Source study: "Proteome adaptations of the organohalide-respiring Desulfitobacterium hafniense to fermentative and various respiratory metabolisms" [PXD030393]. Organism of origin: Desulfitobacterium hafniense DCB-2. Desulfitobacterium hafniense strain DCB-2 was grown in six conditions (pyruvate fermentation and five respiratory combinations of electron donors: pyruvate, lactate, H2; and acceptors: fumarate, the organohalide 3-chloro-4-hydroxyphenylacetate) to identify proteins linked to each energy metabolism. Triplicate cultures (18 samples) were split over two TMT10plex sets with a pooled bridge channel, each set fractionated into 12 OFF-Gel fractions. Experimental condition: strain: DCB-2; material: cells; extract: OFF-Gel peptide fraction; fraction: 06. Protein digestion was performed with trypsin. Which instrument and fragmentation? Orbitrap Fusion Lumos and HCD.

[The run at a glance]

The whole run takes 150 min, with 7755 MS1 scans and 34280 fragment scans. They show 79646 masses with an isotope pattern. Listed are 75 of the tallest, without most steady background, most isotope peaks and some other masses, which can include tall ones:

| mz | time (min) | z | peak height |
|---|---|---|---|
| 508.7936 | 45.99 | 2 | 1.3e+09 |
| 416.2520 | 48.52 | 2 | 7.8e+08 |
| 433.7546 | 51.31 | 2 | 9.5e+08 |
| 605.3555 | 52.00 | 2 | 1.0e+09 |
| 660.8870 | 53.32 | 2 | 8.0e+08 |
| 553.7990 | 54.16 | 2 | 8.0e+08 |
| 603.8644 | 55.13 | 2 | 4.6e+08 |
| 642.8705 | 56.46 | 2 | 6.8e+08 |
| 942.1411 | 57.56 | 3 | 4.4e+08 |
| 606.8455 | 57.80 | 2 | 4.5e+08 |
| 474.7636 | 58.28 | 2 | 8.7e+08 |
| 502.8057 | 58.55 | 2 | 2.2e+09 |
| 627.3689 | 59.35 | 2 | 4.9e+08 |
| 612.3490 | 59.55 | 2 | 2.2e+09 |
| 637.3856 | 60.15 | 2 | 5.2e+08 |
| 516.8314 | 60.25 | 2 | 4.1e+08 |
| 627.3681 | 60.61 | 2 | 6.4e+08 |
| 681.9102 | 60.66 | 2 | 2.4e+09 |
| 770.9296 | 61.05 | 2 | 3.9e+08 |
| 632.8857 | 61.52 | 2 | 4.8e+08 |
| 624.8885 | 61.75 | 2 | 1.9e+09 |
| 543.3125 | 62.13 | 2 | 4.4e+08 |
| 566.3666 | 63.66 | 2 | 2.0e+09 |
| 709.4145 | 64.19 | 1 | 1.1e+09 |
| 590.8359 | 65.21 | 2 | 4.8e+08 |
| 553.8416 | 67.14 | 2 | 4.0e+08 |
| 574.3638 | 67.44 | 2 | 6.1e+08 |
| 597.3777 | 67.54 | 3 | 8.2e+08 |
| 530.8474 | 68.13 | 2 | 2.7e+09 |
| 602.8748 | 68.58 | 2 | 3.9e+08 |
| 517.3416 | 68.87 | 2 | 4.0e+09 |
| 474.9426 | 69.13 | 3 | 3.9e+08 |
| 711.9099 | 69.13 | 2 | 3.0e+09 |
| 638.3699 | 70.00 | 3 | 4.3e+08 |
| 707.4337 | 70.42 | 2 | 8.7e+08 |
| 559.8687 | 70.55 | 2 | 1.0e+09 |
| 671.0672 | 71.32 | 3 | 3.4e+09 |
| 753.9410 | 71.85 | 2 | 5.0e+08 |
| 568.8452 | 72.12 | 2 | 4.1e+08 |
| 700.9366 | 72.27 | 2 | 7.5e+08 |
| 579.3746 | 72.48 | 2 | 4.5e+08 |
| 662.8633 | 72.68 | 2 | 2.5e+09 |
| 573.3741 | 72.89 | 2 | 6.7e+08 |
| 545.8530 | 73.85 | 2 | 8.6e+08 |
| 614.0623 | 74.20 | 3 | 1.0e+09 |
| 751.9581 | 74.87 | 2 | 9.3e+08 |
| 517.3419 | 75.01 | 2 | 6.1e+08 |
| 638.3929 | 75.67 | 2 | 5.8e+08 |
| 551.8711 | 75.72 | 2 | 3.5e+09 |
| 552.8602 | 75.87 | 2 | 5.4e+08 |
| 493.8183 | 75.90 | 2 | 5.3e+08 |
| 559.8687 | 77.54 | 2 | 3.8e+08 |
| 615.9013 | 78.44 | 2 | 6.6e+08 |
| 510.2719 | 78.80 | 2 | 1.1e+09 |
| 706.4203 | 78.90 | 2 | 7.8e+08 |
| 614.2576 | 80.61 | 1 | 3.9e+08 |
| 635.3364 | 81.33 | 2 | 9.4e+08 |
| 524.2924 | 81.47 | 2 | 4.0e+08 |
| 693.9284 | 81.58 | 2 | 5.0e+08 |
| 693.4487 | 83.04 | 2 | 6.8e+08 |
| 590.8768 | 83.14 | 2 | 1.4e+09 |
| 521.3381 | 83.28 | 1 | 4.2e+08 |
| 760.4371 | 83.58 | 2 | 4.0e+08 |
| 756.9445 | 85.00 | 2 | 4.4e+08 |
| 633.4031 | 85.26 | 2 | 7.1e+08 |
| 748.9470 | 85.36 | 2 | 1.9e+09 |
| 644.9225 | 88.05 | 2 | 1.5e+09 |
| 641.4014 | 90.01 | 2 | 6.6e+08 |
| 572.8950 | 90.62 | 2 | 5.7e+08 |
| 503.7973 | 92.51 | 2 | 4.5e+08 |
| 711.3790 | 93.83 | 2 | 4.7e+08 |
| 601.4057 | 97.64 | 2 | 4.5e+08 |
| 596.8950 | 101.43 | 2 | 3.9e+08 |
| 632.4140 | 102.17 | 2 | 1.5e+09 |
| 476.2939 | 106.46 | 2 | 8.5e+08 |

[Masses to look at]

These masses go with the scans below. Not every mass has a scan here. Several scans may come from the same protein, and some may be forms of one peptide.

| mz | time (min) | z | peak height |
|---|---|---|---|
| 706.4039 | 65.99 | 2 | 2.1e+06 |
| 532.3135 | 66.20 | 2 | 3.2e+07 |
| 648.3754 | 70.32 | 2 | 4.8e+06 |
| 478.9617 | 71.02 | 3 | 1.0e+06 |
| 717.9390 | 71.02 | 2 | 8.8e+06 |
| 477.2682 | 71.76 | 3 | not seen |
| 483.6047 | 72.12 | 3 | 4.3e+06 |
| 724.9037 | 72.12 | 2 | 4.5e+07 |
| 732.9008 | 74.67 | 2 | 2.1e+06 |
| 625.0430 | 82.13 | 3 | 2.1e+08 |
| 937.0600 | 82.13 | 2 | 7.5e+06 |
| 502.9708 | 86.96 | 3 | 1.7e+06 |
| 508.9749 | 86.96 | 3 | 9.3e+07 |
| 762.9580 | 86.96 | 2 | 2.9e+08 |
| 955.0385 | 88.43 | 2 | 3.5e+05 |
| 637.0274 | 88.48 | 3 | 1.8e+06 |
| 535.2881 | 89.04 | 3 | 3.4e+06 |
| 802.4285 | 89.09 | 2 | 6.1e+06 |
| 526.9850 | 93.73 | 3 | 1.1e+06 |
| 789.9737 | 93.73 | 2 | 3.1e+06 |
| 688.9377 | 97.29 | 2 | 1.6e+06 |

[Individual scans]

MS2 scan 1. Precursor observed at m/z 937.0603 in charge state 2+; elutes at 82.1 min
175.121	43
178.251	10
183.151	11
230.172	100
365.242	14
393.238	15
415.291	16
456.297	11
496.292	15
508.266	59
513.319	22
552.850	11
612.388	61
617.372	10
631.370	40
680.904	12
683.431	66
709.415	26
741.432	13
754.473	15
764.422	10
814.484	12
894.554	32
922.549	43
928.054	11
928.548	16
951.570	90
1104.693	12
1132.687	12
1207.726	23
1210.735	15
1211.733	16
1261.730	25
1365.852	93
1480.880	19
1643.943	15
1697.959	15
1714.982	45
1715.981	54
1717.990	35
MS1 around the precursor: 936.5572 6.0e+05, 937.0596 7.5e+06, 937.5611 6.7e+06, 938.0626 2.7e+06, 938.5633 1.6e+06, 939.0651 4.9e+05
Ions assigned:
mz,ion
175.121,y1
456.297,y4
513.319,y5
612.388,y6
741.432,y7
951.570,y9
1365.852,y11
683.431,y11²⁺
1480.880,y12
393.238,b1
508.266,b2
922.549,b4
1132.687,b6
1261.730,b7
631.370,b7²⁺
680.904,b8²⁺
709.415,b9²⁺
814.484,b11²⁺
496.292,y5-NH3
365.242,a1
894.554,a4
1104.693,a6
928.054,parent-H2O²⁺
928.548,parent-NH3²⁺
415.291,internal GK(+229.16)
230.172,tag ion
Interpretation: (+229.16)-YDGK(+229.16)PIEVGPLAR (0.99)

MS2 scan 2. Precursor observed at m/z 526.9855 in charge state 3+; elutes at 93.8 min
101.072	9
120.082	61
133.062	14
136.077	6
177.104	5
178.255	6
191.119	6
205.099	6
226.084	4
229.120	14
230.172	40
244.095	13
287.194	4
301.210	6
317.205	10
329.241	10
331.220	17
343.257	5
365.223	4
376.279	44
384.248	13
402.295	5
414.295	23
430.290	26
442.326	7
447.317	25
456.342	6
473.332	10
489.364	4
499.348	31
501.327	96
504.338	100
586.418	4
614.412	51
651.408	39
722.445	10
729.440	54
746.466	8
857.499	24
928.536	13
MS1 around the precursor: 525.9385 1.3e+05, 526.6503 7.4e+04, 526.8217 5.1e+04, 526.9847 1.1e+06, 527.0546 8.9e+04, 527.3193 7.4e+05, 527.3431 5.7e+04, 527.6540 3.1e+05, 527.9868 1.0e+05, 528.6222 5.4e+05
Ions assigned:
mz,ion
376.279,y1
447.317,y2
504.338,y3
651.408,y4
722.445,y5
317.205,b1
430.290,b2
501.327,b3
614.412,b4
729.440,b5
857.499,b6
928.536,b7
402.295,a2
473.332,a3
586.418,a4
177.104,internal FG-CO
205.099,internal FG
229.120,internal LD
244.095,internal DQ
101.072,Q immonium
120.082,F immonium
230.172,tag ion
Interpretation: (+229.16)-SLALDQAFGAK(+229.16) (0.99)

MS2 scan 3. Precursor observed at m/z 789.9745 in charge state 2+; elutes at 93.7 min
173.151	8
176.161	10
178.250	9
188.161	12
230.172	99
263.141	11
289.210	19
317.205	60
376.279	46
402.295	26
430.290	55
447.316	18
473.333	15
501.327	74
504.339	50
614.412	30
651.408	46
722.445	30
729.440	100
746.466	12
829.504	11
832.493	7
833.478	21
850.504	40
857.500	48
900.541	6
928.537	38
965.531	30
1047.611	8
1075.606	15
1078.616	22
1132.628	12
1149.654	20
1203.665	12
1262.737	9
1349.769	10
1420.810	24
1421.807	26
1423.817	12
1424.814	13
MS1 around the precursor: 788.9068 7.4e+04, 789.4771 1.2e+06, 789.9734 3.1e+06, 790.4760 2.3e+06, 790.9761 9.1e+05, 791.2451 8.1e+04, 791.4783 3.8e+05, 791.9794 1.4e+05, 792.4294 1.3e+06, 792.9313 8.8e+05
Same neutral mass as scan 2, in a different charge state and at about the same time. Shared peaks include scan 2's b5, b6, b7, y1, y2, y3, y4 and y5.
Ions assigned:
mz,ion
376.279,y1
447.316,y2
504.339,y3
651.408,y4
722.445,y5
850.504,y6
965.531,y7
1078.616,y8
1149.654,y9
1262.737,y10
317.205,b1
430.290,b2
501.327,b3
614.412,b4
729.440,b5
857.500,b6
928.537,b7
1075.606,b8
1132.628,b9
1203.665,b10
833.478,y6-NH3
289.210,a1
402.295,a2
473.333,a3
829.504,a6
900.541,a7
1047.611,a8
230.172,tag ion
Interpretation: (+229.16)-SLALDQAFGAK(+229.16) (0.99)

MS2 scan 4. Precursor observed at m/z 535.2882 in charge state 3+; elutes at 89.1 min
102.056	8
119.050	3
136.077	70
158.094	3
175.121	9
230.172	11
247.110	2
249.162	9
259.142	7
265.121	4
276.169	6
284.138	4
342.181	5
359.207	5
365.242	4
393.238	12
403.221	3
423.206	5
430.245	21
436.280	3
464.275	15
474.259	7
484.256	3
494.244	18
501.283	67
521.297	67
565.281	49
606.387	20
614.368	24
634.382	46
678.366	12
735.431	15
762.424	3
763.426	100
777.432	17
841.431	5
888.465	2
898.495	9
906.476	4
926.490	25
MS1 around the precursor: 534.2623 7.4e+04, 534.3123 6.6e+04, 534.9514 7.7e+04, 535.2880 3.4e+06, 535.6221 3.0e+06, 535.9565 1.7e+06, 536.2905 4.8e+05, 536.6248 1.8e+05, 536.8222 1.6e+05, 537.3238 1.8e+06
Ions assigned:
mz,ion
175.121,y1
276.169,y2
423.206,y3
494.244,y4
565.281,y5
678.366,y6
841.431,y7
393.238,b1
464.275,b2
521.297,b3
634.382,b4
763.426,b5
926.490,b6
158.094,y1-NH3
259.142,y2-NH3
359.207,y3-CH4SO
430.245,y4-CH4SO
501.283,y5-CH4SO
614.368,y6-CH4SO
777.432,y7-CH4SO
906.476,y8-CH4SO
365.242,a1
436.280,a2
606.387,a4
735.431,a5
898.495,a6
102.056,E immonium
136.077,Y immonium
230.172,tag ion
Interpretation: (+229.16)-YAGIEYIAAM(+15.99)TR (0.99)

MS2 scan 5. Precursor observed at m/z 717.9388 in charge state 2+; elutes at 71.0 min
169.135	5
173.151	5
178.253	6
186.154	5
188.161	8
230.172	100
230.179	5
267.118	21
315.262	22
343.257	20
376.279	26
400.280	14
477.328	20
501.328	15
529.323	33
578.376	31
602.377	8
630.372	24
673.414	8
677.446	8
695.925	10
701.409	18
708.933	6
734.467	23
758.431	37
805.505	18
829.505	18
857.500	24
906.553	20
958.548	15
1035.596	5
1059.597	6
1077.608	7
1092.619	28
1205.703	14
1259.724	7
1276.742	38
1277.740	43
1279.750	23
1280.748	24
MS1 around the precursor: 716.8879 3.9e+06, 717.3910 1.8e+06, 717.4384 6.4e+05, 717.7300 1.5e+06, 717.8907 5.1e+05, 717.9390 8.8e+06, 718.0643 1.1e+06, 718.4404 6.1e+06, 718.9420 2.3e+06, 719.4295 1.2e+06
Ions assigned:
mz,ion
376.279,y1
477.328,y2
578.376,y3
677.446,y4
734.467,y5
805.505,y6
906.553,y7
1035.596,y8
1092.619,y9
343.257,b1
400.280,b2
529.323,b3
630.372,b4
701.409,b5
758.431,b6
857.500,b7
958.548,b8
1059.597,b9
315.262,a1
501.328,a3
602.377,a4
673.414,a5
829.505,a7
708.933,parent-H2O²⁺
230.172,tag ion
Interpretation: (+229.16)-LGETAGVTTK(+229.16) (0.99)

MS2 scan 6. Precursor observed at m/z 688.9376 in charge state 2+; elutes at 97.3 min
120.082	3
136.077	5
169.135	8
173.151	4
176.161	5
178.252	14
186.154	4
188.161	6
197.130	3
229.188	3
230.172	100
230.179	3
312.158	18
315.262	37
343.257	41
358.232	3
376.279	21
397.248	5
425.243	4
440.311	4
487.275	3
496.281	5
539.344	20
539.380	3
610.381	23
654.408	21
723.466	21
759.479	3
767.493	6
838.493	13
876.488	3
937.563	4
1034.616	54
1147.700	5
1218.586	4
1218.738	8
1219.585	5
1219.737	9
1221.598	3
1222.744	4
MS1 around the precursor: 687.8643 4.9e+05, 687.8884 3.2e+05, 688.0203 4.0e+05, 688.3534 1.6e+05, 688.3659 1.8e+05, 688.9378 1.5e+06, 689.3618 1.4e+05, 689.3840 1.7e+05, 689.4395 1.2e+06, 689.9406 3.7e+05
Ions assigned:
mz,ion
376.279,y1
723.466,y4
838.493,y5
937.563,y6
1034.616,y7
343.257,b1
440.311,b2
539.380,b3
654.408,b4
315.262,a1
169.135,internal PV-CO
197.130,internal PV
312.158,internal PVD
120.082,F immonium
230.172,tag ion
Interpretation: (+229.16)-LPVDTFVK(+229.16) (0.98)

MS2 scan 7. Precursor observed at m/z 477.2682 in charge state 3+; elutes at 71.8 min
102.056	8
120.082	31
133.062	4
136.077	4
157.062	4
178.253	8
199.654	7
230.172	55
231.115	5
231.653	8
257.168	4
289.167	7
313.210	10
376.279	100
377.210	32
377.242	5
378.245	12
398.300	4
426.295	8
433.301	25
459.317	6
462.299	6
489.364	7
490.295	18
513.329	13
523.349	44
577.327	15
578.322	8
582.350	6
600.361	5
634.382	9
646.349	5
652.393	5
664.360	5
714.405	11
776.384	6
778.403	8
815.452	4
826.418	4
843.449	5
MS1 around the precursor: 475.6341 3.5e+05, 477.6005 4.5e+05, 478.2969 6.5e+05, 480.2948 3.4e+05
Ions assigned:
mz,ion
376.279,y1
523.349,y2
652.393,y3
377.210,b1
490.295,b2
577.327,b3
664.360,b4
778.403,b5
634.382,y3-H2O
426.295,b2-CH4SO
513.329,b3-CH4SO
600.361,b4-CH4SO
646.349,b4-H2O
714.405,b5-CH4SO
843.449,b6-CH4SO
462.299,a2
102.056,E immonium
120.082,F immonium
230.172,tag ion
Interpretation: (+229.16)-M(+15.99)ISSNEFK(+229.16) (0.99)

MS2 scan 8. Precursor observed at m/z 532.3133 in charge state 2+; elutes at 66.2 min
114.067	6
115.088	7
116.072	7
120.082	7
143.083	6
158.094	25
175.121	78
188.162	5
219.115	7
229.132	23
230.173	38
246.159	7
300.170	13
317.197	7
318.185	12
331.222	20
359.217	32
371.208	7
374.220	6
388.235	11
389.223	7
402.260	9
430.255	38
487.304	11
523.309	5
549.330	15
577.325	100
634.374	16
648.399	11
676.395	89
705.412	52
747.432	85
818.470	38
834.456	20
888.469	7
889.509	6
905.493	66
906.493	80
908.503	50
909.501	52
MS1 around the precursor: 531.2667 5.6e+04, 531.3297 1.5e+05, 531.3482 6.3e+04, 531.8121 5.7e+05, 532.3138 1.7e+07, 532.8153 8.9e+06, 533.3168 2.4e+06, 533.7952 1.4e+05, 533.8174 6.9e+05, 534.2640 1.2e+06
Ions assigned:
mz,ion
175.121,y1
246.159,y2
317.197,y3
388.235,y4
487.304,y5
634.374,y6
705.412,y7
359.217,b1
430.255,b2
577.325,b3
676.395,b4
747.432,b5
818.470,b6
889.509,b7
158.094,y1-NH3
229.132,y2-NH3
300.170,y3-NH3
371.208,y4-NH3
331.222,a1
402.260,a2
549.330,a3
648.399,a4
523.309,parent-H2O²⁺
115.088,internal AA-CO
143.083,internal AA
219.115,internal AF
318.185,internal AFV
389.223,internal AFVA
120.082,F immonium
230.173,tag ion
Interpretation: (+229.16)-EAFVAAAR (0.99)

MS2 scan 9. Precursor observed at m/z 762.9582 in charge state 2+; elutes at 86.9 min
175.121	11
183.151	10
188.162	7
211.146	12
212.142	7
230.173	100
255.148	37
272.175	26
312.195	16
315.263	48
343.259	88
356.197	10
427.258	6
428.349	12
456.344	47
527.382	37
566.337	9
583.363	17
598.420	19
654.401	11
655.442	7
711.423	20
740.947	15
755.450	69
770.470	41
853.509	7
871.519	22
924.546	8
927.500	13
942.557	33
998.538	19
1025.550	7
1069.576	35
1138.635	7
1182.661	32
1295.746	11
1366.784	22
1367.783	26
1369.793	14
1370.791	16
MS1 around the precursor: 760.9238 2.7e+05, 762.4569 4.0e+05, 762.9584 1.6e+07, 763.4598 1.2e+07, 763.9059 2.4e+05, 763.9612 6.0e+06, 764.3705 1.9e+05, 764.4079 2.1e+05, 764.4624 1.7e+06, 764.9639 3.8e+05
Ions assigned:
mz,ion
175.121,y1
272.175,y2
583.363,y5
654.401,y6
755.450,y7
927.500,y9
998.538,y10
1069.576,y11
1182.661,y12
343.259,b1
456.344,b2
527.382,b3
598.420,b4
655.442,b5
770.470,b6
871.519,b7
942.557,b8
255.148,y2-NH3
356.197,y3-NH3
566.337,y5-NH3
853.509,b7-H2O
924.546,b8-H2O
315.263,a1
428.349,a2
183.151,internal PL-CO
211.146,internal PL
312.195,internal PLT
230.173,tag ion
Interpretation: (+229.16)-LIAAGDTAPLTPR (0.99)

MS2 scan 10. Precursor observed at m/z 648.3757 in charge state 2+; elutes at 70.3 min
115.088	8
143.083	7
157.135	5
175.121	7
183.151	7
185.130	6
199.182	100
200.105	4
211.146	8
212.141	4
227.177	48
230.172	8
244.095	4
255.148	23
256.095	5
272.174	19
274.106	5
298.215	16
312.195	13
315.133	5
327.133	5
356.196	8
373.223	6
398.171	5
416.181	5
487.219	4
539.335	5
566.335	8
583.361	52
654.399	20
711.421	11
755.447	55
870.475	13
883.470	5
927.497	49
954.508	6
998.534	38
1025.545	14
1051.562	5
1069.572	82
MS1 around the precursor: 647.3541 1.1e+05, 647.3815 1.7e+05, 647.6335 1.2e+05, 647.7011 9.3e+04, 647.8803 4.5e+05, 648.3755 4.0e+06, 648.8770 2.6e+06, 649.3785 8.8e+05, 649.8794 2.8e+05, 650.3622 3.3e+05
Relative to scan 9, this peptide measures about 229.16 Da lighter. Recurring here: scan 9's y1, y2, y5, y6, y7, y9, y10 and y11. Shifted by that mass: that scan's b2 to 227.177, b3 to 298.215.
Ions assigned:
mz,ion
175.121,y1
272.174,y2
373.223,y3
583.361,y5
654.399,y6
755.447,y7
870.475,y8
927.497,y9
998.534,y10
1069.572,y11
227.177,b2
298.215,b3
255.148,y2-NH3
356.196,y3-NH3
566.335,y5-NH3
1051.562,y11-H2O
199.182,a2
115.088,internal AA-CO
143.083,internal AA
157.135,internal IA-CO
183.151,internal PL-CO
185.130,internal IA
200.105,internal AAG
211.146,internal PL
244.095,internal AGD
256.095,internal GDT-H2O
274.106,internal GDT
312.195,internal PLT
315.133,internal AAGD
Interpretation: LIAAGDTAPLTPR (0.99)

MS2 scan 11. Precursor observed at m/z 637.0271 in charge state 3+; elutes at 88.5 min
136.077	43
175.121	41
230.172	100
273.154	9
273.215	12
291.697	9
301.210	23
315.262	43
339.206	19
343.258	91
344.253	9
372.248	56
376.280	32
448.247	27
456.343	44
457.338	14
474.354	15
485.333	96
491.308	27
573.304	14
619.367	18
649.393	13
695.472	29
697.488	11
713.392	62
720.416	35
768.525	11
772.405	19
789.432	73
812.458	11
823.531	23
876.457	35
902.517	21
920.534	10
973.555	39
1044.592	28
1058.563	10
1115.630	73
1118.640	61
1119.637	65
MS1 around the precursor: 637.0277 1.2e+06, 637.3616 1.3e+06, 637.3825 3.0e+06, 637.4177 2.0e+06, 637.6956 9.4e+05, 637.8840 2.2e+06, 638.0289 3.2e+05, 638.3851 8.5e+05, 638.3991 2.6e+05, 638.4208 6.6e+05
Ions assigned:
mz,ion
376.280,y1
491.308,y2
619.367,y3
720.416,y4
920.534,y6
448.247,b2
713.392,b5
876.457,b6
902.517,y6-H2O
649.393,b5-CH4SO
812.458,b6-CH4SO
1058.563,b8-H2O
136.077,Y immonium
230.172,tag ion
Interpretation: (+229.16)-M(+15.99)APPAYLSITQDK(+229.16) (0.99)
Looks chimeric with: (+229.16)-AAIPLQFER [z=2] - y1 175.121, b2 372.248, b3 485.333, b5 695.472, y6 789.432, b6 823.531, y8 973.555

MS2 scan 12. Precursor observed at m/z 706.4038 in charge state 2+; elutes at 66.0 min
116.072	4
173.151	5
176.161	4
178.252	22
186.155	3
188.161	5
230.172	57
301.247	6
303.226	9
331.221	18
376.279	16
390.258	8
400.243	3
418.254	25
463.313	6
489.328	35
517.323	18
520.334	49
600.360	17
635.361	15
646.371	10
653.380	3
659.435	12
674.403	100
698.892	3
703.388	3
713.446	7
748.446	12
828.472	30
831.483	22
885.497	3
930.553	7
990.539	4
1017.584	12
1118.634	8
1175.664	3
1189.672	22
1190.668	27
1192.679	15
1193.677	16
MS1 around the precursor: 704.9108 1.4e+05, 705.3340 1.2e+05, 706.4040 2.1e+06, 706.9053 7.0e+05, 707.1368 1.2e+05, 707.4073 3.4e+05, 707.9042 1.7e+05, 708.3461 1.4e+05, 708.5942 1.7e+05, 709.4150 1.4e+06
Ions assigned:
mz,ion
376.279,y1
463.313,y2
520.334,y3
635.361,y4
748.446,y5
331.221,b1
418.254,b2
517.323,b3
831.483,y6-CH4SO
930.553,y7-CH4SO
1017.584,y8-CH4SO
400.243,b2-H2O
600.360,b4-CH4SO
713.446,b5-CH4SO
828.472,b6-CH4SO
885.497,b7-CH4SO
303.226,a1
390.258,a2
489.328,a3
674.403,parent-CH4SO²⁺
230.172,tag ion
Interpretation: (+229.16)-TSVM(+15.99)IDGSK(+229.16) (0.99)

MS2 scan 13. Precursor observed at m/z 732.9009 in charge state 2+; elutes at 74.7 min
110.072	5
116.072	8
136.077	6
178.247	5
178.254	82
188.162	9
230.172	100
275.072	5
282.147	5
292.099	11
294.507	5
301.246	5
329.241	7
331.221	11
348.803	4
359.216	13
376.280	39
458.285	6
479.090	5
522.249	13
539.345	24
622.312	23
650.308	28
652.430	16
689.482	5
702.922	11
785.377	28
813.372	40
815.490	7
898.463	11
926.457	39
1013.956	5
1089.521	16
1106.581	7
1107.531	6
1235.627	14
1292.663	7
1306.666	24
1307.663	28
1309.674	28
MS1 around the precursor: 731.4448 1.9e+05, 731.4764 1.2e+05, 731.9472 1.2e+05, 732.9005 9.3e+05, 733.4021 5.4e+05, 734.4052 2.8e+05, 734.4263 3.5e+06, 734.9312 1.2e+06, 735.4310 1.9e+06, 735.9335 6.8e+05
Ions assigned:
mz,ion
376.280,y1
539.345,y2
652.430,y3
815.490,y4
1106.581,y6
359.216,b1
522.249,b2
650.308,b3
813.372,b4
926.457,b5
1089.521,b6
331.221,a1
622.312,a3
785.377,a4
898.463,a5
136.077,Y immonium
230.172,tag ion
Interpretation: (+229.16)-EM(+31.99)QYLYK(+229.16) (0.90)

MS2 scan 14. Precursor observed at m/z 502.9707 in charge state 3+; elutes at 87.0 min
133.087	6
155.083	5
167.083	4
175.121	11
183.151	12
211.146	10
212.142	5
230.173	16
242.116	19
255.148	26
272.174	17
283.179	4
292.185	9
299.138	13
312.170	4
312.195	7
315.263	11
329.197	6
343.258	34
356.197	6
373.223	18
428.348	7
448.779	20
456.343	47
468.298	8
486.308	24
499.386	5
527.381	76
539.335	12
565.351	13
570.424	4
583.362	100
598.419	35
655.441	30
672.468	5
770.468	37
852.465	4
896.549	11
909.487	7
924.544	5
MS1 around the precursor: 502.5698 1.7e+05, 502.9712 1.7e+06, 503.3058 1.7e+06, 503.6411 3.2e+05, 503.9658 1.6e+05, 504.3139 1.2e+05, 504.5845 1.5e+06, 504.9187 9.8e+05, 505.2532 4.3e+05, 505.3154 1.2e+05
Relative to scan 9, the neutral mass is about 18.01 Da lighter. The peaks in common include scan 9's b2, b3, b4, b5, b6, y1, y2 and y5. Shifted by that mass: scan 9's b8 to 924.544, y9 to 909.487.
Ions assigned:
mz,ion
175.121,y1
272.174,y2
373.223,y3
486.308,y4
583.362,y5
292.185,y5²⁺
852.465,y8
909.487,y9
343.258,b1
456.343,b2
527.381,b3
598.419,b4
655.441,b5
770.468,b6
924.544,b8
255.148,y2-NH3
356.197,y3-NH3
468.298,y4-H2O
565.351,y5-H2O
283.179,y5-H2O²⁺
315.263,a1
428.348,a2
499.386,a3
570.424,a4
896.549,a8
155.083,internal T(-18.01)A
183.151,internal PL-CO
211.146,internal PL
312.195,internal PLT
230.173,tag ion
Interpretation: (+229.16)-LIAAGDT(-18.01)APLTPR (0.85)

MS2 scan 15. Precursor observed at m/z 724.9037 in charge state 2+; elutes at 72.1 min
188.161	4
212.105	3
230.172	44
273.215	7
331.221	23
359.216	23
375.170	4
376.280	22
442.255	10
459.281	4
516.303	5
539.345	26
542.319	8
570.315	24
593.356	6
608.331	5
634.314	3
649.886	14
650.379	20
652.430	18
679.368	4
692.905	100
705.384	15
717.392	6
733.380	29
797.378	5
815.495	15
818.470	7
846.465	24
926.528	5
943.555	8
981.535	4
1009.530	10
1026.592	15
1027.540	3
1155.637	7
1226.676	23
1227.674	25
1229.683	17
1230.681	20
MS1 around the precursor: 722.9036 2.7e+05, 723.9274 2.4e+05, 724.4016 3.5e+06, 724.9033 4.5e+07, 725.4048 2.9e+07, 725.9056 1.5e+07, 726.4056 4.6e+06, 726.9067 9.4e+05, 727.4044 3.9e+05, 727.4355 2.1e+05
Relative to scan 13, the neutral mass is about 15.99 Da lighter. Recurring here: that scan's b1, y1, y2, y3 and y4. Shifted by that mass: that scan's b3 to 634.314, b4 to 797.378.
Ions assigned:
mz,ion
376.280,y1
539.345,y2
652.430,y3
815.495,y4
943.555,y5
359.216,b1
634.314,b3
797.378,b4
926.528,y5-NH3
1026.592,y6-CH4SO
442.255,b2-CH4SO
570.315,b3-CH4SO
733.380,b4-CH4SO
846.465,b5-CH4SO
1009.530,b6-CH4SO
331.221,a1
692.905,parent-CH4SO²⁺
230.172,tag ion
Interpretation: (+229.16)-EM(+15.99)QYLYK(+229.16) (0.99)

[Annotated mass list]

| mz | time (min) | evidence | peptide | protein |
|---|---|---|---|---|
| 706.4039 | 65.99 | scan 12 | (+229.16)-TSVM(+15.99)IDGSK(+229.16) | Fructose-1,6-bisphosphate aldolase, class II (B8FZ82) |
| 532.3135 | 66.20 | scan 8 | (+229.16)-EAFVAAAR | Fructose-1,6-bisphosphate aldolase, class II (B8FZ82) |
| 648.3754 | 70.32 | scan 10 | LIAAGDTAPLTPR | Hydrogen:quinone oxidoreductase (B8FWF6) |
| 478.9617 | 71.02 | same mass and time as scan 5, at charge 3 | (+229.16)-LGETAGVTTK(+229.16) | Pirin domain protein (B8FT20) |
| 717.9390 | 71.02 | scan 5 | (+229.16)-LGETAGVTTK(+229.16) | Pirin domain protein (B8FT20) |
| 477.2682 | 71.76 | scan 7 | (+229.16)-M(+15.99)ISSNEFK(+229.16) | efp |
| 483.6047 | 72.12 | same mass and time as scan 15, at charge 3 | (+229.16)-EM(+15.99)QYLYK(+229.16) | efp |
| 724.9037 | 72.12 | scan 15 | (+229.16)-EM(+15.99)QYLYK(+229.16) | efp |
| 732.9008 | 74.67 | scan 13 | (+229.16)-EM(+31.99)QYLYK(+229.16) | efp |
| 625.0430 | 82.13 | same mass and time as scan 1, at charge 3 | (+229.16)-YDGK(+229.16)PIEVGPLAR | Hydrogen:quinone oxidoreductase (B8FWF6) |
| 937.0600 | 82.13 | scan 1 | (+229.16)-YDGK(+229.16)PIEVGPLAR | Hydrogen:quinone oxidoreductase (B8FWF6) |
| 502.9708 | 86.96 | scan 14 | (+229.16)-LIAAGDT(-18.01)APLTPR | Hydrogen:quinone oxidoreductase (B8FWF6) |
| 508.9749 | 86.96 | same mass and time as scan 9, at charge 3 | (+229.16)-LIAAGDTAPLTPR | Hydrogen:quinone oxidoreductase (B8FWF6) |
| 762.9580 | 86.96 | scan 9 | (+229.16)-LIAAGDTAPLTPR | Hydrogen:quinone oxidoreductase (B8FWF6) |
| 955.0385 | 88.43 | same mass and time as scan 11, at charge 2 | (+229.16)-M(+15.99)APPAYLSITQDK(+229.16) | Pirin domain protein (B8FT20) |
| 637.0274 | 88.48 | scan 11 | (+229.16)-M(+15.99)APPAYLSITQDK(+229.16) | Pirin domain protein (B8FT20) |
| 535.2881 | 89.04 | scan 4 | (+229.16)-YAGIEYIAAM(+15.99)TR | Fructose-1,6-bisphosphate aldolase, class II (B8FZ82) |
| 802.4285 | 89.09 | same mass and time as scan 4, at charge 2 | (+229.16)-YAGIEYIAAM(+15.99)TR | Fructose-1,6-bisphosphate aldolase, class II (B8FZ82) |
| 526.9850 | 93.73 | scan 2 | (+229.16)-SLALDQAFGAK(+229.16) | Hydrogen:quinone oxidoreductase (B8FWF6) |
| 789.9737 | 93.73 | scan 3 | (+229.16)-SLALDQAFGAK(+229.16) | Hydrogen:quinone oxidoreductase (B8FWF6) |
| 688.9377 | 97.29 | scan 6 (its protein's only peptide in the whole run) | (+229.16)-LPVDTFVK(+229.16) | Putative fumarate reductase flavoprotein subunit (Q24TF5) (rests on one peptide) |

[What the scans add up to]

- Scans 1, 2, 3, 9, 10 and 14: 3 peptides of Hydrogen:quinone oxidoreductase (Dhaf_2742, B8FWF6). These scans cover residues 72-82, 141-153 and 339-351 of its 518 residues.
- Scans 4, 8 and 12: 3 peptides of Fructose-1,6-bisphosphate aldolase, class II (Dhaf_4839, B8FZ82). These scans cover residues 56-67, 99-107 and 237-244 of its 284 residues.
- Scans 5 and 11: 2 peptides of Pirin domain protein (Dhaf_4026, B8FT20). These scans cover residues 128-140 and 158-167 of its 278 residues.
- Scans 7, 13 and 15: 2 peptides of Elongation factor P (efp, Q24UX6). These scans cover residues 1-8 and 69-75 of its 185 residues.